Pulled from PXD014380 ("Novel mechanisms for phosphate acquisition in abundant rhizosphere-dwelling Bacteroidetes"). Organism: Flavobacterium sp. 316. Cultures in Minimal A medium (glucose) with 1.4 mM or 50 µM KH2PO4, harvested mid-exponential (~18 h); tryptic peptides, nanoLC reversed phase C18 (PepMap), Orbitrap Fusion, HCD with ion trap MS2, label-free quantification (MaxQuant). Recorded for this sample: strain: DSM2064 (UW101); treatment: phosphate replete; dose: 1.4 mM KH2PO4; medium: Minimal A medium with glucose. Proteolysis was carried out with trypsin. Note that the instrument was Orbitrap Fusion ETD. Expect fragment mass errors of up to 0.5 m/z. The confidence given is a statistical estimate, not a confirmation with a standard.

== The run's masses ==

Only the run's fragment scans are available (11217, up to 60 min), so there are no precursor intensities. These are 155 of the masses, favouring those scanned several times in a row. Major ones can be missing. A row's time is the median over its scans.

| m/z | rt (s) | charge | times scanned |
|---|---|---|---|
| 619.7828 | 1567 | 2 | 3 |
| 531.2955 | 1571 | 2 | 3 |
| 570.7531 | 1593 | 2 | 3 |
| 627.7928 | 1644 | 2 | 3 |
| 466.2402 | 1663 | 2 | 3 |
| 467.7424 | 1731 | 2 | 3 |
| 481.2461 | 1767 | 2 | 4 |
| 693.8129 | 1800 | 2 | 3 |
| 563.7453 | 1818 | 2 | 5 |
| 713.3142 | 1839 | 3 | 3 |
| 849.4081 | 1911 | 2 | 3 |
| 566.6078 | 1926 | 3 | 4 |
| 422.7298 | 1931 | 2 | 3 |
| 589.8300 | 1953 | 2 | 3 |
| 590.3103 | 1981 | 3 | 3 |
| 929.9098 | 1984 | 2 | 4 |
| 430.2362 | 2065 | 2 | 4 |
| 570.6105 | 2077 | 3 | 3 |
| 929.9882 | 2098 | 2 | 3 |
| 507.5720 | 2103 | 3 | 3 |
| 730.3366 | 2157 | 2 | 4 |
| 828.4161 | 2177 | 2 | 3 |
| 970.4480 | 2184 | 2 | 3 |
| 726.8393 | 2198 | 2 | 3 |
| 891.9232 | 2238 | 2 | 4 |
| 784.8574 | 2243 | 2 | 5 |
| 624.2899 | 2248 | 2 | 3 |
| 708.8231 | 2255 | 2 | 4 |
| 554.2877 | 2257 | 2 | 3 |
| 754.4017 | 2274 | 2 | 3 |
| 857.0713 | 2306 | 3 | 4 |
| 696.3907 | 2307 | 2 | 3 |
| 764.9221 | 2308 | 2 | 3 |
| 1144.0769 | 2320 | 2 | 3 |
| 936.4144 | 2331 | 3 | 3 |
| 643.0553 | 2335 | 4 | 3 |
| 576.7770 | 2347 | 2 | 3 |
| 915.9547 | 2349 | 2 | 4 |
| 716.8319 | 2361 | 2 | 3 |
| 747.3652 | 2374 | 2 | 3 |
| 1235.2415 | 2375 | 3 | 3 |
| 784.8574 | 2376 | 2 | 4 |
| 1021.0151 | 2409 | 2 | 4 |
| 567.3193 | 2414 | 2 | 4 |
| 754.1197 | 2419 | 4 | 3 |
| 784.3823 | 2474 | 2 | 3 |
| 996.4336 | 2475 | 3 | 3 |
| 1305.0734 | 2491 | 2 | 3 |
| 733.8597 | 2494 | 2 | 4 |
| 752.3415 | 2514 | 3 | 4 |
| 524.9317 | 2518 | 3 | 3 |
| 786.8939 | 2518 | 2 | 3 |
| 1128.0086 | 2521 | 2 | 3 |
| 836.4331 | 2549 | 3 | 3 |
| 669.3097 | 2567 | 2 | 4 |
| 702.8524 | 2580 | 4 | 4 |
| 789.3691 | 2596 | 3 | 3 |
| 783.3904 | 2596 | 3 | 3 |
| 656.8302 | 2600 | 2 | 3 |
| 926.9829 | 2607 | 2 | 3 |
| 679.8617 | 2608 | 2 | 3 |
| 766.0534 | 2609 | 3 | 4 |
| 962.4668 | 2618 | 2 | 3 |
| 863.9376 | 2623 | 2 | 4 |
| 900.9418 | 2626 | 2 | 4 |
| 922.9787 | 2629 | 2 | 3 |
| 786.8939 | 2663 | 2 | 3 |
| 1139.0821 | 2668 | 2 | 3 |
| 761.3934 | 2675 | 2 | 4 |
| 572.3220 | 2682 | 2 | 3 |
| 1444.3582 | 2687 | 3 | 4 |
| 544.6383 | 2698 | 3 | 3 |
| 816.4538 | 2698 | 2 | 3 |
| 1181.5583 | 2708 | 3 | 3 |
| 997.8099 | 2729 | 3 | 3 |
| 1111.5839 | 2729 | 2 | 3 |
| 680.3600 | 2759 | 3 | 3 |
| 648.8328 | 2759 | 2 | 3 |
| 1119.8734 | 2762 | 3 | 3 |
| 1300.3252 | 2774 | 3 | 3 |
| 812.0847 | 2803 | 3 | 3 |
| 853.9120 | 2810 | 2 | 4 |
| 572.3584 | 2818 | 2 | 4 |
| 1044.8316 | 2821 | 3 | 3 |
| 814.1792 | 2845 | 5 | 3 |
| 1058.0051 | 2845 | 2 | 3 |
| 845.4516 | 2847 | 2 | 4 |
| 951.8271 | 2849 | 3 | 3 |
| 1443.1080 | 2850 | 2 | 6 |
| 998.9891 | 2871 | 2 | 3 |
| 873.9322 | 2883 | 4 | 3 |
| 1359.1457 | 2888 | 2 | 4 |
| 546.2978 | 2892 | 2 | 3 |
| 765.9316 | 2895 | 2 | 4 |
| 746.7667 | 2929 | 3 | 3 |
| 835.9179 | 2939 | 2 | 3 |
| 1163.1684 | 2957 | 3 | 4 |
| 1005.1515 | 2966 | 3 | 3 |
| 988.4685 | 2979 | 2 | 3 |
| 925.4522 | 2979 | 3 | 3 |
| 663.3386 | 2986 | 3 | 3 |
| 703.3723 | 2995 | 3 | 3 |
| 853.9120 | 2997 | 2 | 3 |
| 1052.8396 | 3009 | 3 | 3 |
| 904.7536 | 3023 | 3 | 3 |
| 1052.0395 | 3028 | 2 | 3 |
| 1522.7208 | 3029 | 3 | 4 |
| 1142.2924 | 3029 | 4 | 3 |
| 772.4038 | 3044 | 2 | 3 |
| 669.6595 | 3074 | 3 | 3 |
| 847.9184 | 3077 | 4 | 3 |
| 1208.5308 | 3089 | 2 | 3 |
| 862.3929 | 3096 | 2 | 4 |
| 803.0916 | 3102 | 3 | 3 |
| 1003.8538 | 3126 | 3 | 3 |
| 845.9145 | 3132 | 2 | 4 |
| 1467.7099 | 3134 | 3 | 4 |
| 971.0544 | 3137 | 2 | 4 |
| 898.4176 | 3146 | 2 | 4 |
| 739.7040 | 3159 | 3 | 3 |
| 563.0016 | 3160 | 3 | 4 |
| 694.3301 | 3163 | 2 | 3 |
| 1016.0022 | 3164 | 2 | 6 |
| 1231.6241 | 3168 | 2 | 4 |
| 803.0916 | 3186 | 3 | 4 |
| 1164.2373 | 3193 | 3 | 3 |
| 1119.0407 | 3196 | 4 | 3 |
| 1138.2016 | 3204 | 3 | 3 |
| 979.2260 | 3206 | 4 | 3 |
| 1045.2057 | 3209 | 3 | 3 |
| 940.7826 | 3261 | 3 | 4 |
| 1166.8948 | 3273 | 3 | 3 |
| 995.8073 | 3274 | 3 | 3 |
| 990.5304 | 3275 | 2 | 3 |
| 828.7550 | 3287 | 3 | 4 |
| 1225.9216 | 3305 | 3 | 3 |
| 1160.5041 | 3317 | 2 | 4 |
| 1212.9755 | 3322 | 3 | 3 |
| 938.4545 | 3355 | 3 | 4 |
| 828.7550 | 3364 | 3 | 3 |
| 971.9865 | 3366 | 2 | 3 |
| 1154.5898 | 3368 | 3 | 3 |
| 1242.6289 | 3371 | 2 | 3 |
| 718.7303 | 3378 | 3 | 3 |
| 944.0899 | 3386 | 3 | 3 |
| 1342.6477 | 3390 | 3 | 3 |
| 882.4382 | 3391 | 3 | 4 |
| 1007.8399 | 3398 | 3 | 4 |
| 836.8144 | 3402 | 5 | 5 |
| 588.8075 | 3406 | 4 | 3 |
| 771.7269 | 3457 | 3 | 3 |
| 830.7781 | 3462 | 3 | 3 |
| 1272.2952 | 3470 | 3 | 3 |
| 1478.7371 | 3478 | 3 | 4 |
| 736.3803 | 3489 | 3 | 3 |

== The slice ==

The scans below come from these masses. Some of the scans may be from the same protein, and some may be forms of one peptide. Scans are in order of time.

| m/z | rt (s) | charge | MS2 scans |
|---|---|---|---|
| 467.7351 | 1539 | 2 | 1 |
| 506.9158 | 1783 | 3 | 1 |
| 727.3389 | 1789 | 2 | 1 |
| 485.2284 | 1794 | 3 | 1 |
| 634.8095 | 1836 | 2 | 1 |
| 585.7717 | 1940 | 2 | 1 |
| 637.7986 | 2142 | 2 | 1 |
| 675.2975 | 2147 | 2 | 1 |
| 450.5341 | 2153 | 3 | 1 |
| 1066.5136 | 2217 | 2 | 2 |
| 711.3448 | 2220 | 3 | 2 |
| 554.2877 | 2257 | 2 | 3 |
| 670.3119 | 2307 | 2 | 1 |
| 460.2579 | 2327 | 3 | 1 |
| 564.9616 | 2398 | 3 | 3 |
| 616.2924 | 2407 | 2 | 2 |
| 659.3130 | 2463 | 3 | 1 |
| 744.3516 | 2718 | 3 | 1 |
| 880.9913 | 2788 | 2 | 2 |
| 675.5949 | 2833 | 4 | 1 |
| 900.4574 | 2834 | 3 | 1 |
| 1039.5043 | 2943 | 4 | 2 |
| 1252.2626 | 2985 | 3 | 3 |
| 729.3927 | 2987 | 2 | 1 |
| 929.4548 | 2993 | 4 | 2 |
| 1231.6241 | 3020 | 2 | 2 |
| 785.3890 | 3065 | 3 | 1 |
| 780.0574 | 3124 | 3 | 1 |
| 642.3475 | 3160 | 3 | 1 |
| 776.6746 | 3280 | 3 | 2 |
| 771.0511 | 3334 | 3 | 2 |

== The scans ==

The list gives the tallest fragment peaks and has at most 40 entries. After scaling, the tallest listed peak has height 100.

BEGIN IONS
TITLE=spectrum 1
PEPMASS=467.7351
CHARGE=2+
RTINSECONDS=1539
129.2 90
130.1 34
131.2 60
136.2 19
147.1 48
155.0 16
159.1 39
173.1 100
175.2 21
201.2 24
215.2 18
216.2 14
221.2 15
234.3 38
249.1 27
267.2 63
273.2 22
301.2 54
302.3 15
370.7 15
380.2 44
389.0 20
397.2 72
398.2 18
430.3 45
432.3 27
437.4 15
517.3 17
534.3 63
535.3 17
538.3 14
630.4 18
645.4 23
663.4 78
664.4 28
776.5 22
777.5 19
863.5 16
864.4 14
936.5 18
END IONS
Ions assigned: 147.1 y1; 234.3 y2; 397.2 y3; 534.3 y4; 663.4 y5; 776.5 y6; 389.0 y6 2+; 863.5 y7; 432.3 y7 2+; 159.1 b2; 538.3 b5; 129.2 y1-H2O; 517.3 y4-NH3; 645.4 y5-H2O; 131.2 a2; 136.2 Imm-Y; 398.2 y3 isotope; 535.3 y4 isotope; 664.4 y5 isotope
Proposed peptides:
1. ASIEHYSK (confidence 98%)

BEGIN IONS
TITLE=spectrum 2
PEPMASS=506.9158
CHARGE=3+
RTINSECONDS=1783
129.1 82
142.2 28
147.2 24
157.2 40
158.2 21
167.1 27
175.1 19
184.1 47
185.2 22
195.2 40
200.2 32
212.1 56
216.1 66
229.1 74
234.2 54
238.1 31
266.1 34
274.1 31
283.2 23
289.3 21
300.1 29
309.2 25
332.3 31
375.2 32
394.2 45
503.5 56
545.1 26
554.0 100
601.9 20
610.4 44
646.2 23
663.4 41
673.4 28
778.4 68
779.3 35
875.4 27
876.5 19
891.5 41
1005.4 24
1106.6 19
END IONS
Ions assigned: 147.2 y1; 375.2 y3; 663.4 y5; 332.3 y5 2+; 778.4 y6; 891.5 y7; 1005.4 y8; 1106.6 y9; 554.0 y9 2+; 610.4 y10 2+; 646.2 y11 2+; 229.1 b2; 300.1 b3; 129.1 y1-H2O; 212.1 b2-NH3; 283.2 b3-NH3; 503.5 y8 2+ or y4; 779.3 y6 isotope
Proposed peptides:
1. NNALTNLDC(+57.02)KNNK (confidence 99%)

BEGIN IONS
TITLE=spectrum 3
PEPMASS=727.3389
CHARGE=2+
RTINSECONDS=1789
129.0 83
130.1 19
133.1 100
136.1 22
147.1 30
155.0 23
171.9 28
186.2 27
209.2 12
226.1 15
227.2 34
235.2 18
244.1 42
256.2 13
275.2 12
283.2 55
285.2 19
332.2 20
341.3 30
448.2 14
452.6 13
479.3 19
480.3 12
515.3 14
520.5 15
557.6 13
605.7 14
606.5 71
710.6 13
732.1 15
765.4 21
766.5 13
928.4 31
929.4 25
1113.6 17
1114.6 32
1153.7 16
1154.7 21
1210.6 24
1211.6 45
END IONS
Ions assigned: 147.1 y1; 275.2 y2; 332.2 y3; 479.3 y4; 765.4 y7; 928.4 y8; 1113.6 y10; 557.6 y10 2+; 1210.6 y11; 244.1 b2; 341.3 b3; 129.0 y1-H2O; 226.1 b2-H2O; 136.1 Imm-Y; 766.5 y7 isotope
Proposed peptides:
1. DQPGQYGNDFGKK (confidence 99%)

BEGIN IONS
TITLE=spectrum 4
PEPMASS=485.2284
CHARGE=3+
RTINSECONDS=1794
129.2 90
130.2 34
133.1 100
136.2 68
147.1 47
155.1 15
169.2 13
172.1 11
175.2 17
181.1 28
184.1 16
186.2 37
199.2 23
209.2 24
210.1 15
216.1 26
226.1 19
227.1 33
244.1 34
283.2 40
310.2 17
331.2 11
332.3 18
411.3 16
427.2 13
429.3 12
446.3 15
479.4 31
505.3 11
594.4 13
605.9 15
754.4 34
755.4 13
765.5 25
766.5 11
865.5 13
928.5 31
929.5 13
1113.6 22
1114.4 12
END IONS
The same neutral mass as scan 3, in a different charge state and at about the same time. The peaks in common include scan 3's b2, y1, y3, y7, y8 and y10.
Ions assigned: 147.1 y1; 332.3 y3; 594.4 y5; 765.5 y7; 928.5 y8; 310.2 y8 3+; 1113.6 y10; 605.9 y11 2+; 244.1 b2; 226.1 b2-H2O; 227.1 b2-NH3; 216.1 a2; 136.2 Imm-Y; 766.5 y7 isotope; 929.5 y8 isotope; 1114.4 y10 isotope
Proposed peptides:
1. DQPGQYGNDFGKK (confidence 99%)

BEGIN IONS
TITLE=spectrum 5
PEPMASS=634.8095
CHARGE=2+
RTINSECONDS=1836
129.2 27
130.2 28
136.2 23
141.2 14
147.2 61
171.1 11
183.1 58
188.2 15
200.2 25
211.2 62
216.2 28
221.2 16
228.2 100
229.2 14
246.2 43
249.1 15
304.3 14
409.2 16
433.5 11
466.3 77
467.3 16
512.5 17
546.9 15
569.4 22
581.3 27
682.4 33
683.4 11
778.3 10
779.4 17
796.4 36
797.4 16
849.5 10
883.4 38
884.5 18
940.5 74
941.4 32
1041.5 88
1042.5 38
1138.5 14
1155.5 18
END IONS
Ions assigned: 147.2 y1; 246.2 y2; 409.2 y3; 466.3 y4; 581.3 y5; 682.4 y6; 796.4 y7; 883.4 y8; 940.5 y9; 1041.5 y10; 1155.5 y11; 228.2 b2; 129.2 y1-H2O; 130.2 y1-NH3; 778.3 y7-H2O; 779.4 y7-NH3; 512.5 y10-H2O 2+; 1138.5 y11-NH3; 211.2 b2-NH3; 200.2 a2; 569.4 y11-H2O 2+ or b6-H2O; 136.2 Imm-Y; 467.3 y4 isotope; 683.4 y6 isotope; 797.4 y7 isotope; 884.5 y8 isotope; 941.4 y9 isotope; 1042.5 y10 isotope
Proposed peptides:
1. LNTGSNTDGYVK (confidence 99%)

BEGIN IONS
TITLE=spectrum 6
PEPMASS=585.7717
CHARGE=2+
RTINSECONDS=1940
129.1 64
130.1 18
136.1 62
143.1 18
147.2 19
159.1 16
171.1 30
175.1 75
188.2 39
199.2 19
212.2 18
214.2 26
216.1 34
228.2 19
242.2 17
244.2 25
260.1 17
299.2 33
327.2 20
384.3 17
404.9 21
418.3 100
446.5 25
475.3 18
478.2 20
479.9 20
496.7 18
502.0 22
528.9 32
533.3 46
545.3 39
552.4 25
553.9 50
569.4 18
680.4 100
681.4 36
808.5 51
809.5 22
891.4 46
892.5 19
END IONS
Ions assigned: 175.1 y1; 418.3 y3; 533.3 y4; 680.4 y5; 808.5 y6; 404.9 y6 2+; 478.2 y7 2+; 528.9 y8 2+; 216.1 b2; 199.2 b2-NH3; 188.2 a2; 159.1 Imm-W; 681.4 y5 isotope; 809.5 y6 isotope
Proposed peptides:
1. NTM(+15.99)KFDGWR (confidence 99%)

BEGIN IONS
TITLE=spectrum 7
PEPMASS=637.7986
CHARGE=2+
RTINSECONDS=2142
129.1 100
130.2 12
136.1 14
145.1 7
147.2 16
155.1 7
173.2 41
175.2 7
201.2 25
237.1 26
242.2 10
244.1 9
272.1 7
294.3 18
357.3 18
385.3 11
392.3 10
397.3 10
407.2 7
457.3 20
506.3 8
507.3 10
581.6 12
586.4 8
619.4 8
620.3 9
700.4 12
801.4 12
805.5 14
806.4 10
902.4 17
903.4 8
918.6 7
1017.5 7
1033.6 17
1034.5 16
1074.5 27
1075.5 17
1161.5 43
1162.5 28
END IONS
Ions assigned: 147.2 y1; 294.3 y2; 457.3 y3; 586.4 y4; 700.4 y5; 902.4 y7; 1017.5 y8; 1074.5 y9; 1161.5 y10; 581.6 y10 2+; 201.2 b2; 129.1 y1-H2O; 392.3 y6-H2O 2+; 173.2 a2; 801.4 y6 or b8-NH3; 136.1 Imm-Y; 903.4 y7 isotope; 1075.5 y9 isotope; 1162.5 y10 isotope
Proposed peptides:
1. ISGDTTNEYFK (confidence 99%)

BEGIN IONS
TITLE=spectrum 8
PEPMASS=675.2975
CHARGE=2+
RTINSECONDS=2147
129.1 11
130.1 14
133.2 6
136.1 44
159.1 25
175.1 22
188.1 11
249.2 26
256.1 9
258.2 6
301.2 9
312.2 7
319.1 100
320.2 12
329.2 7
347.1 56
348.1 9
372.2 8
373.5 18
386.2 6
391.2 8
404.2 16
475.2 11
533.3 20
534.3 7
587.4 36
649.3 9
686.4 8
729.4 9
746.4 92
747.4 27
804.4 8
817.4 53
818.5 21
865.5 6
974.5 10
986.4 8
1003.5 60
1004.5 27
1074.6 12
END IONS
Ions assigned: 175.1 y1; 649.3 y5; 746.4 y6; 817.4 y7; 1003.5 y8; 347.1 b2; 533.3 b3; 729.4 y6-NH3; 986.4 y8-NH3; 329.2 b2-H2O; 133.2 a1; 319.1 a2; 159.1 Imm-W; 534.3 b3 isotope; 747.4 y6 isotope; 818.5 y7 isotope; 1004.5 y8 isotope
Proposed peptides:
1. C(+57.02)WWAPGC(+57.02)KER (confidence 99%)

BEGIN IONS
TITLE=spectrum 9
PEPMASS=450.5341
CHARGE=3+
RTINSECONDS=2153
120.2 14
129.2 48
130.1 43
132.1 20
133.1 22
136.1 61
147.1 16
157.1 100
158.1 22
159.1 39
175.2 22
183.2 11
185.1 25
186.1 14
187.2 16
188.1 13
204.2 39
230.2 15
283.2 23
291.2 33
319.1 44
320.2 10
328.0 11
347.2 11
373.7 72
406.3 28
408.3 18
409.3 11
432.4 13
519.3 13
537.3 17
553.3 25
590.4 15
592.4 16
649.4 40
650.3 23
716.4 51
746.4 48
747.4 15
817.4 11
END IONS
Same neutral mass as scan 8, at another charge and at about the same time. The peaks in common include scan 8's b2, y1, y5, y6 and y7.
Ions assigned: 175.2 y1; 432.4 y3; 592.4 y4; 649.4 y5; 746.4 y6; 373.7 y6 2+; 817.4 y7; 347.2 b2; 157.1 y1-H2O; 133.1 a1; 319.1 a2; 159.1 Imm-W; 747.4 y6 isotope
Proposed peptides:
1. C(+57.02)WWAPGC(+57.02)KER (confidence 99%)

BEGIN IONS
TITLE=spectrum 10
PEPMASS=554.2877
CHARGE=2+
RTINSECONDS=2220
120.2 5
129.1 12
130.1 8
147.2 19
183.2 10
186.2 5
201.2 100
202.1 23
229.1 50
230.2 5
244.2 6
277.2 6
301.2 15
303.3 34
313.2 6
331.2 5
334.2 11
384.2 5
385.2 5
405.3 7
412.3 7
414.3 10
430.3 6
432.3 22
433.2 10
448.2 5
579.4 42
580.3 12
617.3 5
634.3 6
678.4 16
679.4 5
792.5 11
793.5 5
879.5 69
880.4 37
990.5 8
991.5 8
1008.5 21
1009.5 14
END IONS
Ions assigned: 147.2 y1; 303.3 y3; 432.3 y4; 579.4 y5; 678.4 y6; 792.5 y7; 879.5 y8; 1008.5 y9; 229.1 b2; 430.3 b4; 129.1 y1-H2O; 414.3 y4-H2O; 990.5 y9-H2O; 412.3 b4-H2O; 201.2 a2; 120.2 Imm-F; 580.3 y5 isotope; 679.4 y6 isotope; 793.5 y7 isotope; 880.4 y8 isotope; 1009.5 y9 isotope
Proposed peptides:
1. VESNVFEGVK (confidence 99%)

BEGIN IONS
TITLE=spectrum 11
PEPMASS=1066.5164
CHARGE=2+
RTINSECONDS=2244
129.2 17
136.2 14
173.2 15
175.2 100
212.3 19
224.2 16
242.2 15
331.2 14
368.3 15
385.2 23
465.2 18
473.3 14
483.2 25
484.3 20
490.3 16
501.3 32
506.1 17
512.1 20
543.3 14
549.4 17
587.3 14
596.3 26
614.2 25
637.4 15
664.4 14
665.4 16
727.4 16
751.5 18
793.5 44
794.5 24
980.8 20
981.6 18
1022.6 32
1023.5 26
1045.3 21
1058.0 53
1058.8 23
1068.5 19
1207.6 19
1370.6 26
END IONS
Ions assigned: 175.2 y1; 501.3 y4; 664.4 y5; 793.5 y6; 1022.6 y8; 980.8 y17 2+; 173.2 b2; 385.2 y3-NH3; 483.2 y4-H2O; 1370.6 y11-NH3; 212.3 b3-H2O; 614.2 b7-H2O; 727.4 b8-H2O; 331.2 b4 or y2; 1207.6 b12-NH3 or y10-NH3; 136.2 Imm-Y; 794.5 y6 isotope; 1023.5 y8 isotope
Proposed peptides:
1. ATGTTSILYSDNDEYVARR (confidence 90%)

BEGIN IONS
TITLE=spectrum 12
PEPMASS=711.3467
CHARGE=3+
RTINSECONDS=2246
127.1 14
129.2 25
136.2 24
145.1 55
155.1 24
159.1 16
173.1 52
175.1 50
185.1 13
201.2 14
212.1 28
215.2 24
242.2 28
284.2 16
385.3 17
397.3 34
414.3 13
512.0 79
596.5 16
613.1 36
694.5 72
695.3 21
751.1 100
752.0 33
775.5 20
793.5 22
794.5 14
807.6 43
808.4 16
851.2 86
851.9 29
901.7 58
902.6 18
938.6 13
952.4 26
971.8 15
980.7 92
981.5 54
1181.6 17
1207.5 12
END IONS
Same neutral mass as scan 11, at another charge and at about the same time. The peaks in common include scan 11's b2, y1, y6 and y17 2+.
Ions assigned: 175.1 y1; 793.5 y6; 397.3 y6 2+; 512.0 y8 2+; 694.5 y11 2+; 751.1 y12 2+; 807.6 y13 2+; 851.2 y14 2+; 952.4 y16 2+; 980.7 y17 2+; 173.1 b2; 385.3 y3-NH3; 775.5 y6-H2O; 155.1 b2-H2O; 212.1 b3-H2O; 414.3 b5-H2O; 145.1 a2; 613.1 y10 2+ or b12 2+; 901.7 y15 2+ or b17 2+; 1207.5 y10-NH3 or b12-NH3; 136.2 Imm-Y; 794.5 y6 isotope
Proposed peptides:
1. ATGTTSILYSDNDEYVARR (confidence 99%)

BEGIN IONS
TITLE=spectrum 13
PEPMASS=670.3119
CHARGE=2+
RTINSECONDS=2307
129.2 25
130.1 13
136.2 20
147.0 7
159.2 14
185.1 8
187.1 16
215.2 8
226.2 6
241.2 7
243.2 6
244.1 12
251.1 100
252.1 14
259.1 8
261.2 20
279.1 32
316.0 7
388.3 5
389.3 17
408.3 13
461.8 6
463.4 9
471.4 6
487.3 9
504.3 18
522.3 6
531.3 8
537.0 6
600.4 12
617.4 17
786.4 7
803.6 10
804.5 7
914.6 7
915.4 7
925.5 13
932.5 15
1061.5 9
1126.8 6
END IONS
Ions assigned: 147.0 y1; 261.2 y2; 389.3 y3; 504.3 y4; 617.4 y5; 803.6 y6; 932.5 y7; 1061.5 y8; 279.1 b2; 408.3 b3; 129.2 y1-H2O; 243.2 y2-H2O; 244.1 y2-NH3; 487.3 y4-NH3; 600.4 y5-NH3; 786.4 y6-NH3; 914.6 y7-H2O; 915.4 y7-NH3; 522.3 y8-H2O 2+; 251.1 a2; 136.2 Imm-Y; 159.2 Imm-W
Proposed peptides:
1. DYEEWLDKNK (confidence 99%)

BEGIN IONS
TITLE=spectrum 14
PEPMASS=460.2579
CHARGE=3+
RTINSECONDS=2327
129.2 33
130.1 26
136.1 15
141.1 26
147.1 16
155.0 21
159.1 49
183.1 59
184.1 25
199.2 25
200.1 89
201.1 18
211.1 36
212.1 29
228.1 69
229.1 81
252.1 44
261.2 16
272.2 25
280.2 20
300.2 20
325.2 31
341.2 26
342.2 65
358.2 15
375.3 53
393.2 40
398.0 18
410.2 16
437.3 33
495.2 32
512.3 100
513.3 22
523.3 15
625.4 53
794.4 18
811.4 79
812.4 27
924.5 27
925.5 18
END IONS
Ions assigned: 147.1 y1; 261.2 y2; 375.3 y3; 512.3 y4; 625.4 y5; 811.4 y6; 924.5 y7; 228.1 b2; 342.2 b3; 129.2 y1-H2O; 358.2 y3-NH3; 495.2 y4-NH3; 794.4 y6-NH3; 211.1 b2-NH3; 325.2 b3-NH3; 437.3 b4-H2O; 200.1 a2; 159.1 Imm-W; 513.3 y4 isotope; 812.4 y6 isotope; 925.5 y7 isotope
Proposed peptides:
1. LNNLIWIHNNK (confidence 99%)

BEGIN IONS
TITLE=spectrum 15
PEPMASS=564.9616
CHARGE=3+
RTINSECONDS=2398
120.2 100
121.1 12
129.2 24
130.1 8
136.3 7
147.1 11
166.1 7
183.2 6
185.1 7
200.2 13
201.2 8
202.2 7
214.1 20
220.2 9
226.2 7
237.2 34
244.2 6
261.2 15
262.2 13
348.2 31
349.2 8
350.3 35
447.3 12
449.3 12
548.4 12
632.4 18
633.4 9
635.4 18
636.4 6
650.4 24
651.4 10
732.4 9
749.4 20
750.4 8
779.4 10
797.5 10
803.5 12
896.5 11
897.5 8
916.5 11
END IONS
Ions assigned: 147.1 y1; 261.2 y2; 348.2 y3; 447.3 y4; 548.4 y5; 635.4 y6; 749.4 y7; 896.5 y8; 237.2 b2; 350.3 b3; 449.3 b4; 650.4 b6; 129.2 y1-H2O; 244.2 y2-NH3; 732.4 y7-NH3; 632.4 b6-H2O; 779.4 b7-H2O; 797.5 b7 or y14 2+; 120.2 Imm-F; 636.4 y6 isotope; 651.4 b6 isotope; 750.4 y7 isotope; 897.5 y8 isotope
Proposed peptides:
1. VHIVNSFFNSTVSNK (confidence 99%)

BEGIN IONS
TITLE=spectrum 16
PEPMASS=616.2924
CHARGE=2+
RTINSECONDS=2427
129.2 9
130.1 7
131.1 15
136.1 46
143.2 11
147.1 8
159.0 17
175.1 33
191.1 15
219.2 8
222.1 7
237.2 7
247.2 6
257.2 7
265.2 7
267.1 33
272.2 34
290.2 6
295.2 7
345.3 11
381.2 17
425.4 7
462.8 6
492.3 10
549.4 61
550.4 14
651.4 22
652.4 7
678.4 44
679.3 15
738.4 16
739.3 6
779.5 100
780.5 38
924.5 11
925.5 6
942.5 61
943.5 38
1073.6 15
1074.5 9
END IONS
Ions assigned: none
Proposed peptides: unknown

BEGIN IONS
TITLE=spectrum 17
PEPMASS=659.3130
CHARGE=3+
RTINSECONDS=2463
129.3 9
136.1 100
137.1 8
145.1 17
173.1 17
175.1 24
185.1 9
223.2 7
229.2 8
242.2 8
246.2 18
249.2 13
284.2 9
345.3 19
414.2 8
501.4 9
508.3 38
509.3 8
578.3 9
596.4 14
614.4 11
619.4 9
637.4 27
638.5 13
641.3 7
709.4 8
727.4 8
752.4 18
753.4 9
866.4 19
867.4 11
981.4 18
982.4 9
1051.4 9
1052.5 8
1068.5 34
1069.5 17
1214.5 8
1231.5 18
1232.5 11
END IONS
Compared with scan 11, the neutral mass is about 156.10 Da lighter. The peaks in common include scan 11's b2 and y1. Moved by the same mass: that scan's y4 to 345.3 (y3 here), y5 to 508.3 (y4 here), y6 to 637.4 (y5 here), y8 to 866.4 (y7 here).
Ions assigned: 175.1 y1; 246.2 y2; 345.3 y3; 508.3 y4; 637.4 y5; 752.4 y6; 866.4 y7; 981.4 y8; 1068.5 y9; 1231.5 y10; 173.1 b2; 229.2 y2-NH3; 619.4 y5-H2O; 1051.4 y9-NH3; 1214.5 y10-NH3; 414.2 b5-H2O; 614.4 b7-H2O; 727.4 b8-H2O; 145.1 a2; 136.1 Imm-Y; 509.3 y4 isotope; 638.5 y5 isotope; 753.4 y6 isotope; 867.4 y7 isotope; 982.4 y8 isotope; 1069.5 y9 isotope; 1232.5 y10 isotope
Proposed peptides:
1. ATGTTSILYSDNDEYVAR (confidence 99%)

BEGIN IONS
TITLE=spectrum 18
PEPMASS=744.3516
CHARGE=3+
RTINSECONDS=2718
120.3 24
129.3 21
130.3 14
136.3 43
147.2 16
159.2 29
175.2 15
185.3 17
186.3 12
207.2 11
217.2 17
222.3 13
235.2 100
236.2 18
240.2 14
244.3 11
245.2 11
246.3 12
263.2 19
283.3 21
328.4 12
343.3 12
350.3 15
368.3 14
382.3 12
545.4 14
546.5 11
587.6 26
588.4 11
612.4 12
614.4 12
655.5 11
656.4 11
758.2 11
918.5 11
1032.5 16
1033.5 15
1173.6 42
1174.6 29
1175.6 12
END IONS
Ions assigned: 147.2 y1; 246.3 y2; 1173.6 y10; 587.6 y10 2+; 263.2 b2; 129.3 y1-H2O; 245.2 b2-H2O; 235.2 a2; 120.3 Imm-F; 136.3 Imm-Y; 159.2 Imm-W; 1174.6 y10 isotope
Proposed peptides:
1. DFTGNSSWYPTTQADKWVK (confidence 60%)

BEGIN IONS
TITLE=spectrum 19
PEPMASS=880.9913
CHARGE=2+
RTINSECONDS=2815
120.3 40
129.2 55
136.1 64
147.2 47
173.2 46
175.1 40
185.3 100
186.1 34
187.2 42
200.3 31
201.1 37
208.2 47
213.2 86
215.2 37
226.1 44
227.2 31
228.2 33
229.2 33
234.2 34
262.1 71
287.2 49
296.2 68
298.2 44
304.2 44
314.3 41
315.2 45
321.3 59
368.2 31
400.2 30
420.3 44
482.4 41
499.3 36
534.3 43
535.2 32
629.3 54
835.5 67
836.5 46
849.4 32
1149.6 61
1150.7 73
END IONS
Ions assigned: 147.2 y1; 234.2 y2; 321.3 y3; 420.3 y4; 534.3 y5; 835.5 y8; 1149.6 y11; 213.2 b2; 314.3 b3; 499.3 b5; 129.2 y1-H2O; 296.2 b3-H2O; 185.3 a2; 836.5 y8 isotope
Proposed peptides:
1. VLTANISNITSLNVSSK (confidence 99%)

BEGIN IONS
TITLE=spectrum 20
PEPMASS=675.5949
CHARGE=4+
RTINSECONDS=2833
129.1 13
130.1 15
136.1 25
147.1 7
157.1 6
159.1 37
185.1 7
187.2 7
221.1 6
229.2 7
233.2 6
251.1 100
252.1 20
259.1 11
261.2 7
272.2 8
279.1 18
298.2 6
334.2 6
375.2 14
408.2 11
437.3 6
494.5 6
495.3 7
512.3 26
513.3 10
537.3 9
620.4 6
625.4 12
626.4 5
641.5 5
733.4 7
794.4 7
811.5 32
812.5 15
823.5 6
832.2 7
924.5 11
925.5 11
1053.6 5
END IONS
Against scan 14, this peptide measures about 1320.60 Da heavier. The peaks in common include that scan's y1, y2, y3, y4, y5, y6 and y7.
Ions assigned: 147.1 y1; 261.2 y2; 375.2 y3; 512.3 y4; 625.4 y5; 811.5 y6; 924.5 y7; 279.1 b2; 408.2 b3; 537.3 b4; 832.2 b13 2+; 129.1 y1-H2O; 130.1 y1-NH3; 495.3 y4-NH3; 794.4 y6-NH3; 251.1 a2; 136.1 Imm-Y; 159.1 Imm-W; 513.3 y4 isotope; 626.4 y5 isotope; 812.5 y6 isotope
Proposed peptides:
1. DYEEWLDKNKLNNLIWIHNNK (confidence 99%)

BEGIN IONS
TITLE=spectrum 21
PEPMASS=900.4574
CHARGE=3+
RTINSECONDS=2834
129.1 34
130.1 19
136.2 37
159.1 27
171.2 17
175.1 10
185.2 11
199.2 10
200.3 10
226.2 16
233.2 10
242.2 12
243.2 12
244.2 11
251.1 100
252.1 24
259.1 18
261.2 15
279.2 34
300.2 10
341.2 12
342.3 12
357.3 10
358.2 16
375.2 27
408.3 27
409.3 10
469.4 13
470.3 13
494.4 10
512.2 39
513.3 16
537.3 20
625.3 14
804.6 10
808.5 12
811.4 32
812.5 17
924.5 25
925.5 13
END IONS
Same neutral mass as scan 20, in a different charge state and at about the same time. Shared peaks include scan 20's b3, b4, y2, y3, y4, y5, y6 and y7.
Ions assigned: 261.2 y2; 375.2 y3; 512.2 y4; 625.3 y5; 811.4 y6; 924.5 y7; 279.2 b2; 408.3 b3; 537.3 b4; 129.1 y1-H2O; 357.3 y3-H2O; 358.2 y3-NH3; 251.1 a2; 136.2 Imm-Y; 159.1 Imm-W; 409.3 b3 isotope; 513.3 y4 isotope; 812.5 y6 isotope; 925.5 y7 isotope
Proposed peptides:
1. DYEEWLDKNKLNNLIWIHNNK (confidence 90%)

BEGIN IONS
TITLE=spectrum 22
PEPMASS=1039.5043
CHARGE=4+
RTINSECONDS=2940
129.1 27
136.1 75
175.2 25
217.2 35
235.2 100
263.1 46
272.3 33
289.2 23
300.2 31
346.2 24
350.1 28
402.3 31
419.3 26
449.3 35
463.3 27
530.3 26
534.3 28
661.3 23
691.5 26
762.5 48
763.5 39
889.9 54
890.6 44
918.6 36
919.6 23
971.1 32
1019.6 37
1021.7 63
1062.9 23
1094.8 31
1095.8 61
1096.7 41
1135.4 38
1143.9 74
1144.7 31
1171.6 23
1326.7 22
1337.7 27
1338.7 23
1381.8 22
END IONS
Ions assigned: 175.2 y1; 272.3 y2; 419.3 y3; 691.5 y6; 346.2 y6 2+; 762.5 y7; 918.6 y9; 1019.6 y10; 1381.8 y13; 971.1 y18 2+; 1021.7 y19 2+; 1143.9 y21 2+; 263.1 b2; 449.3 b4; 661.3 b6; 402.3 y3-NH3; 530.3 y4-NH3; 235.2 a2; 534.3 a5; 136.1 Imm-Y; 919.6 y9 isotope
Proposed peptides:
1. VYADIVINHNSGGQSEANPFTGTNTWTNFTGVASGKFPR (confidence 90%)

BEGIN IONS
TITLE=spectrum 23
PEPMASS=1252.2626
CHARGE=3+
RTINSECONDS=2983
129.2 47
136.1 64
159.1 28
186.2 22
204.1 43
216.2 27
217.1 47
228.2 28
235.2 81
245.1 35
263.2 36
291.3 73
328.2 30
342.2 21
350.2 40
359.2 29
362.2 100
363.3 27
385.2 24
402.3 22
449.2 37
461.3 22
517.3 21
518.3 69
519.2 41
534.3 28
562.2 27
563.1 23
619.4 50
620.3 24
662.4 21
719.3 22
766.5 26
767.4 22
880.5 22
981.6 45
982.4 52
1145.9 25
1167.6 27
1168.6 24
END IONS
Relative to scan 22, this peptide measures about 400.22 Da lighter. Recurring here: that scan's b2 and b4. Moved by the same mass: scan 22's y6 to 291.3 (y3 here), y7 to 362.2 (y4 here), y9 to 518.3 (y6 here), y10 to 619.4 (y7 here), y13 to 981.6 (y10 here).
Ions assigned: 204.1 y2; 291.3 y3; 362.2 y4; 461.3 y5; 518.3 y6; 619.4 y7; 766.5 y8; 880.5 y9; 981.6 y10; 1167.6 y11; 263.2 b2; 449.2 b4; 562.2 b5; 129.2 y1-H2O; 186.2 y2-H2O; 235.2 a2; 534.3 a5; 136.1 Imm-Y; 159.1 Imm-W; 363.3 y4 isotope; 620.3 y7 isotope; 1168.6 y11 isotope
Proposed peptides:
1. VYADIVINHNSGGQSEANPFTGTNTWTNFTGVASGK (confidence 90%)

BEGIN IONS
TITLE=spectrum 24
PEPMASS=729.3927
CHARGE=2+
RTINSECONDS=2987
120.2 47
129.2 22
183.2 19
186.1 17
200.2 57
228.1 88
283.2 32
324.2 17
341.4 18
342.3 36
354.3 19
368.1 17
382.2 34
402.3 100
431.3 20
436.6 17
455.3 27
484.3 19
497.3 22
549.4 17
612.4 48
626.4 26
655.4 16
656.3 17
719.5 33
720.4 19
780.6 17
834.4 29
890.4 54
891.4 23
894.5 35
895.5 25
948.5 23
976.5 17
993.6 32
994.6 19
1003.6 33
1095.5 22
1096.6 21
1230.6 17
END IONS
Ions assigned: 431.3 y4; 890.4 y8; 1003.6 y9; 1230.6 y11; 228.1 b2; 342.3 b3; 455.3 b4; 129.2 y1-H2O; 324.2 b3-H2O; 200.2 a2; 891.4 y8 isotope
Proposed peptides:
1. NLNLLGLEC(+57.02)GLNK (confidence 99%)

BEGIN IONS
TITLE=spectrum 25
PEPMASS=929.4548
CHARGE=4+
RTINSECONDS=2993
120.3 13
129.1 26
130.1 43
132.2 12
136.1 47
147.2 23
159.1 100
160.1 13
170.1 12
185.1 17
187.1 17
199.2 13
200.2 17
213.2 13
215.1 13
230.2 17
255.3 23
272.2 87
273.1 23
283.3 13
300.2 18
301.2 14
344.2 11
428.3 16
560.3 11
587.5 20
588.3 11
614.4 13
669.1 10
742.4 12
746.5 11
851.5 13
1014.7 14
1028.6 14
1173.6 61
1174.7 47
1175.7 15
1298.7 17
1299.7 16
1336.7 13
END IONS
Ions assigned: 147.2 y1; 560.3 y4; 746.5 y6; 1173.6 y10; 587.5 y10 2+; 1336.7 y11; 669.1 y11 2+; 300.2 b2; 428.3 b3; 1014.7 b8; 129.1 y1-H2O; 130.1 y1-NH3; 272.2 a2; 136.1 Imm-Y; 159.1 Imm-W; 1174.7 y10 isotope
Proposed peptides:
1. WIQTNWANTQIKDFTGNSSWYPTTQADKWVK (confidence 90%)

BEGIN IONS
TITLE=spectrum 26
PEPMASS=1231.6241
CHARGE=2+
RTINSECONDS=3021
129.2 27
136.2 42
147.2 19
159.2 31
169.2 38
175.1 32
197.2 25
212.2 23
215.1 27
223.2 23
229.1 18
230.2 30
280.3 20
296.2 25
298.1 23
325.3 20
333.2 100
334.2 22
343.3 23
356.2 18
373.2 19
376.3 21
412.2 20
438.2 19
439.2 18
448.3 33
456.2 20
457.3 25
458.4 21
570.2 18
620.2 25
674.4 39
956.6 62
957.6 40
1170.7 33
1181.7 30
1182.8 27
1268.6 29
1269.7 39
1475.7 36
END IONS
Ions assigned: none
Proposed peptides: none found

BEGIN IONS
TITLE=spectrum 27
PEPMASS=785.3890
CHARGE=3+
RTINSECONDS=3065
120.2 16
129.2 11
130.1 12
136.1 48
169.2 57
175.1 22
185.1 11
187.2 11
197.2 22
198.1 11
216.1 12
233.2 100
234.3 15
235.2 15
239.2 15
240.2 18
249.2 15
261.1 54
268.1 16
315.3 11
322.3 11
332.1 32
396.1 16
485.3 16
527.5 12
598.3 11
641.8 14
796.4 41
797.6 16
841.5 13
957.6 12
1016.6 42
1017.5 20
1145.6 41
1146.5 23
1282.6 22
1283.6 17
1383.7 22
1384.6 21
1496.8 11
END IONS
Ions assigned: 175.1 y1; 485.3 y3; 598.3 y4; 796.4 y6; 1016.6 y8; 1145.6 y9; 1282.6 y10; 641.8 y10 2+; 1383.7 y11; 1496.8 y12; 261.1 b2; 332.1 b3; 233.2 a2; 120.2 Imm-F; 136.1 Imm-Y; 797.6 y6 isotope; 1017.5 y8 isotope; 1146.5 y9 isotope; 1283.6 y10 isotope; 1384.6 y11 isotope
Proposed peptides:
1. M(+15.99)LAYSYILTHEGYPTIFYR (confidence 99%)

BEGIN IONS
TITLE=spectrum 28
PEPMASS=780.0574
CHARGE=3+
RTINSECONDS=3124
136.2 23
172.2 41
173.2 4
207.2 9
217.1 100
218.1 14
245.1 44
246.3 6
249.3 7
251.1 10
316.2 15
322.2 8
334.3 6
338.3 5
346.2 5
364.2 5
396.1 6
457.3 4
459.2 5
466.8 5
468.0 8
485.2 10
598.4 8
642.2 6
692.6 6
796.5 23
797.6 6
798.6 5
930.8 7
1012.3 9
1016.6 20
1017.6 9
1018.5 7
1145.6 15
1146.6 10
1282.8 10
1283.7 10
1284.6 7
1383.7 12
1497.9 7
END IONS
Against scan 27, the neutral mass is about 15.99 Da lighter. Shared peaks include that scan's y3, y4, y6, y8, y9, y10 and y11. Shifted by that mass: that scan's b2 to 245.1, b3 to 316.2.
Ions assigned: 338.3 y2; 485.2 y3; 598.4 y4; 796.5 y6; 1016.6 y8; 1145.6 y9; 1282.8 y10; 1383.7 y11; 692.6 y11 2+; 930.8 y15 2+; 1012.3 y16 2+; 245.1 b2; 316.2 b3; 217.1 a2; 136.2 Imm-Y; 797.6 y6 isotope; 1017.6 y8 isotope; 1146.6 y9 isotope; 1283.7 y10 isotope
Proposed peptides:
1. MLAYSYILTHEGYPTIFYR (confidence 99%)

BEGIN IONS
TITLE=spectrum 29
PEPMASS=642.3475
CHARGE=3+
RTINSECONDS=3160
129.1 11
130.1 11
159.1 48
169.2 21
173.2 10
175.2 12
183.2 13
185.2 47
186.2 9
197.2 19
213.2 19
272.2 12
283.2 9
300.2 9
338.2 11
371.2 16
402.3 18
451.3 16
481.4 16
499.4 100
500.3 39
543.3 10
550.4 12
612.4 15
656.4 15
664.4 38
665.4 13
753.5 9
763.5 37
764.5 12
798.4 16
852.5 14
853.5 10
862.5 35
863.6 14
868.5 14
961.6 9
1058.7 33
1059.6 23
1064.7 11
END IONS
Ions assigned: 402.3 y4; 499.4 y5; 612.4 y6; 798.4 y7; 272.2 b3; 129.1 y1-H2O; 481.4 y5-H2O; 183.2 b2-H2O; 753.5 b15-H2O 2+; 173.2 a2; 159.1 Imm-W; 500.3 y5 isotope
Proposed peptides:
1. VTAWGNAGIGSIWLPPASK (confidence 90%)

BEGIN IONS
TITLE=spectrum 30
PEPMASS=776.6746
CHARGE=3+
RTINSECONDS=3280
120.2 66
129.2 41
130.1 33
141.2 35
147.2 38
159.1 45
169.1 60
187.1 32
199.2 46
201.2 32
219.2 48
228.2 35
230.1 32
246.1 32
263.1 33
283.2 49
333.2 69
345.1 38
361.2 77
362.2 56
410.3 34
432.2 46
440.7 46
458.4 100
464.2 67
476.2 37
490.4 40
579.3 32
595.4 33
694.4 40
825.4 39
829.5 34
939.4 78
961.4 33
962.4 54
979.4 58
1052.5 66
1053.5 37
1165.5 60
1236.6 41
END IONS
Ions assigned: 147.2 y1; 333.2 y2; 464.2 y3; 595.4 y4; 825.4 y6; 939.4 y7; 1052.5 y8; 1165.5 y9; 1236.6 y10; 246.1 b2; 361.2 b3; 432.2 b4; 579.3 b5; 694.4 b6; 979.4 b9; 129.2 y1-H2O; 961.4 b9-H2O; 962.4 b9-NH3; 120.2 Imm-F; 159.1 Imm-W; 1053.5 y8 isotope
Proposed peptides:
1. MNDAFDGNNLALLNDDMMWK (confidence 99%)

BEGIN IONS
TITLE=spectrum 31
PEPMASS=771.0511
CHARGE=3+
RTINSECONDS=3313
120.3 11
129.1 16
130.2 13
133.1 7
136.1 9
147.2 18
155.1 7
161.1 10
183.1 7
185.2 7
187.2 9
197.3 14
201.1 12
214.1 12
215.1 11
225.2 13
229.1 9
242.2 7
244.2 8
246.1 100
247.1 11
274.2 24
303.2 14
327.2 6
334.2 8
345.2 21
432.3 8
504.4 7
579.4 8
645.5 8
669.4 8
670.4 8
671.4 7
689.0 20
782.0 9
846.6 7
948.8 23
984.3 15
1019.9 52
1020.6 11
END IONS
Relative to scan 10, the neutral mass is about 1203.57 Da heavier. Shared peaks include that scan's y1, y3, y4 and y5.
Ions assigned: 147.2 y1; 303.2 y3; 432.3 y4; 579.4 y5; 689.0 y12 2+; 782.0 y14 2+; 846.6 y15 2+; 948.8 y17 2+; 984.3 y18 2+; 1019.9 y19 2+; 274.2 b2; 345.2 b3; 229.1 y2-NH3; 327.2 b3-H2O; 133.1 a1; 246.1 y2 or a2; 120.3 Imm-F
Proposed peptides:
1. C(+57.02)IAAGFEAN(+0.98)IRVESNVFEGVK (confidence 80%)
2. C(+57.02)IAAGFEANIRVESN(+0.98)VFEGVK (confidence 15%)
Too few site-determining ions to place the modification firmly.

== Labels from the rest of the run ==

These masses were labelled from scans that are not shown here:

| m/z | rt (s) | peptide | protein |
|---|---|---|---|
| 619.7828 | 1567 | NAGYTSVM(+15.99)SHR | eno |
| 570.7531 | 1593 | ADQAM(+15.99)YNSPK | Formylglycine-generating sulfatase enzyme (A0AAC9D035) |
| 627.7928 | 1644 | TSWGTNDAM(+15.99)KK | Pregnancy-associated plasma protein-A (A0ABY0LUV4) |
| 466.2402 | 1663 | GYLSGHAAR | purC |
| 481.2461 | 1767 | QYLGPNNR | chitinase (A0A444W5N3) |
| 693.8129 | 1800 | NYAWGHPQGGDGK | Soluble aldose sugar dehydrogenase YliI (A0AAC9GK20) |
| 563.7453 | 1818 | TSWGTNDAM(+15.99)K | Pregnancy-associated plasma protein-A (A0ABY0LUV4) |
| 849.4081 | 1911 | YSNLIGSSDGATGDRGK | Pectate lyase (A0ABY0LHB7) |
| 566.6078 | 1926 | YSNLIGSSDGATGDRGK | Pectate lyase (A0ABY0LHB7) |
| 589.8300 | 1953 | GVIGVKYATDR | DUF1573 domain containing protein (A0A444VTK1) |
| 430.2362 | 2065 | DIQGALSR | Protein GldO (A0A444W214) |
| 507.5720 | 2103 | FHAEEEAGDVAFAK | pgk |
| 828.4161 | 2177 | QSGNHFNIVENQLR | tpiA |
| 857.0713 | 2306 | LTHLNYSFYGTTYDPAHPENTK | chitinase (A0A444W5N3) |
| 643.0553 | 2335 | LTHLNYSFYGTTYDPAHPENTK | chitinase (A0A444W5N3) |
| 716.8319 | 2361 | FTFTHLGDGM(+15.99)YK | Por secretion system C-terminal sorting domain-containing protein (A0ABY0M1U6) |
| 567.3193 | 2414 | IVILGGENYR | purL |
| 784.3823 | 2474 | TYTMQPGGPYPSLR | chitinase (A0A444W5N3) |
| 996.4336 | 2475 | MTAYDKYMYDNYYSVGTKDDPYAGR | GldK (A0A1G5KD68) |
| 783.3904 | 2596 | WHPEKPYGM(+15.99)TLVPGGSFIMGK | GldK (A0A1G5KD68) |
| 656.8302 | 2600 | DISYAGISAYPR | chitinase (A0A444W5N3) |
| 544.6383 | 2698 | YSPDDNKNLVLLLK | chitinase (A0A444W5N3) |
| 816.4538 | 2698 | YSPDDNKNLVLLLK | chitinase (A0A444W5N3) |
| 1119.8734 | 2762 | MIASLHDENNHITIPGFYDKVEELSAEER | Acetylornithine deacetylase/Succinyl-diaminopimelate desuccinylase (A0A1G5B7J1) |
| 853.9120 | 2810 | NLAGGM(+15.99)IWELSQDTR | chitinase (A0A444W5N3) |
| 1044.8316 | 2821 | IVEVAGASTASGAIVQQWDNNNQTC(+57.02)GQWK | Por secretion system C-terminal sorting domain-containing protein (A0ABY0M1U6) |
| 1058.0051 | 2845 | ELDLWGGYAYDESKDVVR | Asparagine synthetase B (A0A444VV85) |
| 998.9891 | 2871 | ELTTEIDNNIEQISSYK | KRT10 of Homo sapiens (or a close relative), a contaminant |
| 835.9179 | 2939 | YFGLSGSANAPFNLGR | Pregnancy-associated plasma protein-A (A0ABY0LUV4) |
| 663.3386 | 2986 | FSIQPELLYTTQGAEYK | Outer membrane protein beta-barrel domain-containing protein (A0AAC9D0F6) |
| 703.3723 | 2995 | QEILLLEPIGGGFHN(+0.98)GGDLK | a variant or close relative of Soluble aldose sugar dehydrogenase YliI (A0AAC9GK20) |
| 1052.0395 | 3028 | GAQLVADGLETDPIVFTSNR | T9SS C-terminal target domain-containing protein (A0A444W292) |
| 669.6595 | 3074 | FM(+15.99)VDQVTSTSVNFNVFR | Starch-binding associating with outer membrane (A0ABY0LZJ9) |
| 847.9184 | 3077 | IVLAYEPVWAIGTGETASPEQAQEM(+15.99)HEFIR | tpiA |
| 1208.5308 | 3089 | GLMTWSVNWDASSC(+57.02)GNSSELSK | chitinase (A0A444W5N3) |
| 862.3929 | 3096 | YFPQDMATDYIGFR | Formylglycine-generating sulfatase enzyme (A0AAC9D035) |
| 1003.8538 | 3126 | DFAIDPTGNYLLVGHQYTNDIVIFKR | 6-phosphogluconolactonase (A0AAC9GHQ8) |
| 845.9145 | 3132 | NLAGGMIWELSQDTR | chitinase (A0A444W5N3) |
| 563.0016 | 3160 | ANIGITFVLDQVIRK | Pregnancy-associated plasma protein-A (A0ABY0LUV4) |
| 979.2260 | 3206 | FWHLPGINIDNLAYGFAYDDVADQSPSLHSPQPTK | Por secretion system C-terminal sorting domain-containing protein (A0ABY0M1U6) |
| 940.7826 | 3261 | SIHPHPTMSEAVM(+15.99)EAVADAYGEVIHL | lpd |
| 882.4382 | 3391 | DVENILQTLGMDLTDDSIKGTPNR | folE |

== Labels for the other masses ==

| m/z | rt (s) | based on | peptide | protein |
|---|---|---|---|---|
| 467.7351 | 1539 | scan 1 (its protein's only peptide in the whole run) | ASIEHYSK | Peptidase M1 membrane alanine aminopeptidase domain-containing protein (A0ABY0LRK1) (rests on one peptide) |
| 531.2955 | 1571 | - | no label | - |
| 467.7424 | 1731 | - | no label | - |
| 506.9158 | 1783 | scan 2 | NNALTNLDC(+57.02)KNNK | Por secretion system C-terminal sorting domain-containing protein (A0ABY0L9C1) |
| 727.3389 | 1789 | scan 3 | DQPGQYGNDFGKK | Polysaccharide lyase 14 domain-containing protein (A0AAC9GJX1) |
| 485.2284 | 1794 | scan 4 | DQPGQYGNDFGKK | Polysaccharide lyase 14 domain-containing protein (A0AAC9GJX1) |
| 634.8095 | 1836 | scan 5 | LNTGSNTDGYVK | Polysaccharide lyase 14 domain-containing protein (A0AAC9GJX1) |
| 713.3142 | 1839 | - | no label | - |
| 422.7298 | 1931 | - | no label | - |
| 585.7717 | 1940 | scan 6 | NTM(+15.99)KFDGWR | Putative alpha amylase (A0A444W0V6) |
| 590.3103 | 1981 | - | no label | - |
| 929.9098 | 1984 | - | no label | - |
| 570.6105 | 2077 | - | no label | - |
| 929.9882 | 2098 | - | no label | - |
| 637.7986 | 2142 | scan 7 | ISGDTTNEYFK | Internalin-J (A0AAC9CYQ5) |
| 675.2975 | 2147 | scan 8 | C(+57.02)WWAPGC(+57.02)KER | Pectate lyase (A0ABY0LHB7) |
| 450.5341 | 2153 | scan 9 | C(+57.02)WWAPGC(+57.02)KER | Pectate lyase (A0ABY0LHB7) |
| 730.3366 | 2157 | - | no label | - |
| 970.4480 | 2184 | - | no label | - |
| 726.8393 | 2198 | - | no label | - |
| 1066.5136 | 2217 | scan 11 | ATGTTSILYSDNDEYVARR | Putative alpha amylase (A0A444W0V6) |
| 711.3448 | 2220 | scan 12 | ATGTTSILYSDNDEYVARR | Putative alpha amylase (A0A444W0V6) |
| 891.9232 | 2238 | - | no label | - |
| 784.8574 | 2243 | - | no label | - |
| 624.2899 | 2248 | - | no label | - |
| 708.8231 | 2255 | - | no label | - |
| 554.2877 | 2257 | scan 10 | VESNVFEGVK | Pectate lyase (A0ABY0LHB7) |
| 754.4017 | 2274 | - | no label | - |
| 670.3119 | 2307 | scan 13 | DYEEWLDKNK | Putative alpha amylase (A0A444W0V6) |
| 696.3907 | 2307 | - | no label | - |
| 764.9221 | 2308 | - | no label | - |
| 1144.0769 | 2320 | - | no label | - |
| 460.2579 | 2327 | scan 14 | LNNLIWIHNNK | Putative alpha amylase (A0A444W0V6) |
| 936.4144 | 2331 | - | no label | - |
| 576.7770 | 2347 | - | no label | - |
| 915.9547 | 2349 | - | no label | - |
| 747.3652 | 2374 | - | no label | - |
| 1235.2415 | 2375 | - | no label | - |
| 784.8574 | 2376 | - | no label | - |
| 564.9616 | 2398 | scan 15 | VHIVNSFFNSTVSNK | Pectate lyase (A0ABY0LHB7) |
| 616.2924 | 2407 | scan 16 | no label | - |
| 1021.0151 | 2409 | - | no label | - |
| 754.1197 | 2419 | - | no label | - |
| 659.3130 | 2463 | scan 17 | ATGTTSILYSDNDEYVAR | Putative alpha amylase (A0A444W0V6) |
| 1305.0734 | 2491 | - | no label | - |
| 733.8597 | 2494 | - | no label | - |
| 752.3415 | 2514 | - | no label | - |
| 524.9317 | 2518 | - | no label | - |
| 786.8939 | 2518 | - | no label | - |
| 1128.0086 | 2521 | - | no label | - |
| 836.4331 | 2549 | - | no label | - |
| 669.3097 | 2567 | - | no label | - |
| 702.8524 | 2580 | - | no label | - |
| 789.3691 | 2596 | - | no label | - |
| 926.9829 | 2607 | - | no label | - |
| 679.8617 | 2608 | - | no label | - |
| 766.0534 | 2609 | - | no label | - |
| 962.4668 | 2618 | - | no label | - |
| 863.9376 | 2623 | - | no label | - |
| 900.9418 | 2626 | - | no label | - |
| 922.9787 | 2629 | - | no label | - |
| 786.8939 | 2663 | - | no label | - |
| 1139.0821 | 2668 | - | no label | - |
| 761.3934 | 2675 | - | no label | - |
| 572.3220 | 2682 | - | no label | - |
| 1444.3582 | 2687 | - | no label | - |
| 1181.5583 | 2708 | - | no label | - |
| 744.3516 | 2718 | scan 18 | DFTGNSSWYPTTQADKWVK (uncertain) | a variant or close relative of Putative alpha amylase (A0A444W0V6), if the peptide is right |
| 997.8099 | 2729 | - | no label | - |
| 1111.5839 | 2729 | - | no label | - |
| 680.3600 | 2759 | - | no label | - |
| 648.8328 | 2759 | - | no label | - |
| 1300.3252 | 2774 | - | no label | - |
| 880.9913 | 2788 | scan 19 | VLTANISNITSLNVSSK | Por secretion system C-terminal sorting domain-containing protein (A0ABY0L9C1) |
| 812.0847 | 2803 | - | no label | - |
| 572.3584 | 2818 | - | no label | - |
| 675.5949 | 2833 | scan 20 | DYEEWLDKNKLNNLIWIHNNK | Putative alpha amylase (A0A444W0V6) |
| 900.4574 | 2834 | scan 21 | DYEEWLDKNKLNNLIWIHNNK | Putative alpha amylase (A0A444W0V6) |
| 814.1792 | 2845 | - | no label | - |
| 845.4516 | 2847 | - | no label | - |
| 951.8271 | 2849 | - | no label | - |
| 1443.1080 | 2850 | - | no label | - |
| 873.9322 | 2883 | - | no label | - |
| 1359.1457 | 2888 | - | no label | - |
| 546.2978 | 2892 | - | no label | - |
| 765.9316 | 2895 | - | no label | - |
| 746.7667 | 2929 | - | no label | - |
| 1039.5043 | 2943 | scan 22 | VYADIVINHNSGGQSEANPFTGTNTWTNFTGVASGKFPR | Putative alpha amylase (A0A444W0V6) |
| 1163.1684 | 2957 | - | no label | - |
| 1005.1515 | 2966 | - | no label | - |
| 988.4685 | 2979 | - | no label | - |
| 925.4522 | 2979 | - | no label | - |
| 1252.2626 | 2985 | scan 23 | VYADIVINHNSGGQSEANPFTGTNTWTNFTGVASGK | Putative alpha amylase (A0A444W0V6) |
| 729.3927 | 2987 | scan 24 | NLNLLGLEC(+57.02)GLNK | Por secretion system C-terminal sorting domain-containing protein (A0ABY0L9C1) |
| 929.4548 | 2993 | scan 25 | WIQTNWANTQIKDFTGNSSWYPTTQADKWVK | a variant or close relative of Putative alpha amylase (A0A444W0V6) |
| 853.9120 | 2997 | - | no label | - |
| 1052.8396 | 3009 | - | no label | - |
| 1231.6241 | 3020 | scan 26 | no label | - |
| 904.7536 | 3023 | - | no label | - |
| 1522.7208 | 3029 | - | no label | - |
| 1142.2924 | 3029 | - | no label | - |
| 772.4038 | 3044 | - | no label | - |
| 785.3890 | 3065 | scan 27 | M(+15.99)LAYSYILTHEGYPTIFYR | Putative alpha amylase (A0A444W0V6) |
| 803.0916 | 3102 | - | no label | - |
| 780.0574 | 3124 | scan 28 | MLAYSYILTHEGYPTIFYR | Putative alpha amylase (A0A444W0V6) |
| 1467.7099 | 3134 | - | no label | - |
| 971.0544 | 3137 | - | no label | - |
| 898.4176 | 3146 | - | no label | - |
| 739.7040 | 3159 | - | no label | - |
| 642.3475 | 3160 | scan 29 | VTAWGNAGIGSIWLPPASK | Putative alpha amylase (A0A444W0V6) |
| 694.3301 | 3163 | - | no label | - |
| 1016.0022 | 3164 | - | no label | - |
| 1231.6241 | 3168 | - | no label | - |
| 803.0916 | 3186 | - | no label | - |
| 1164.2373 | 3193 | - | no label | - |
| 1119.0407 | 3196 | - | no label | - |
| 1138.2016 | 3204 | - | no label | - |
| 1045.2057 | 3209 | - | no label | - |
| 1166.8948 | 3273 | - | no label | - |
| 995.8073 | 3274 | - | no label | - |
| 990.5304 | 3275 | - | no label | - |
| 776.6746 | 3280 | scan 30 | MNDAFDGNNLALLNDDMMWK | Putative alpha amylase (A0A444W0V6) |
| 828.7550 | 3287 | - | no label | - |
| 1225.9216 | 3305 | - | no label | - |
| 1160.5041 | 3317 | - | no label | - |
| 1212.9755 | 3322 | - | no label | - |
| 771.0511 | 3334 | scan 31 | C(+57.02)IAAGFEAN(+0.98)IRVESNVFEGVK (site uncertain) | Pectate lyase (A0ABY0LHB7) |
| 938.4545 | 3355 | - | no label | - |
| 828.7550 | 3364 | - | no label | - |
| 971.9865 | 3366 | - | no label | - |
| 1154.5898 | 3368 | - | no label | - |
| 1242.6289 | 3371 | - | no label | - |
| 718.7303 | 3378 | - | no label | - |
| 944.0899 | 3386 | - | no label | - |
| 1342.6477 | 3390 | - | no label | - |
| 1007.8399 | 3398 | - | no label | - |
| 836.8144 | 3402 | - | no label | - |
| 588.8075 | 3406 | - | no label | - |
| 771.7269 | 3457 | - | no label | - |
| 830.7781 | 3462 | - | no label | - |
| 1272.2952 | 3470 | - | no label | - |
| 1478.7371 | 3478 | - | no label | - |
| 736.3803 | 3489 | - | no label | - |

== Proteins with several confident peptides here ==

- Scans 2, 19 and 24: 3 peptides of Por secretion system C-terminal sorting domain-containing protein (SAMN02927916_0729, A0ABY0L9C1, Flavobacterium anhuiense). These scans cover residues 551-567, 683-695 and 767-779 of its 1097 residues.
- Scans 3, 4 and 5: 2 peptides of Polysaccharide lyase 14 domain-containing protein (BB050_04012, A0AAC9GJX1, Flavobacterium anhuiense). These scans cover residues 165-177 and 194-205 of its 263 residues.
- Scans 6, 11, 12, 13, 14, 17, 20, 21, 22, 23, 25, 27, 28, 29 and 30: 12 peptides of Putative alpha amylase (NU08_1190, A0A444W0V6, Flavobacterium anhuiense) or of its close relatives. Scan 18 may belong here too.
- Scans 8, 9, 10, 15 and 31: 4 peptides of Pectate lyase (SAMN02927916_1365, A0ABY0LHB7, Flavobacterium anhuiense). These scans cover residues 252-261 and 270-305 of its 372 residues.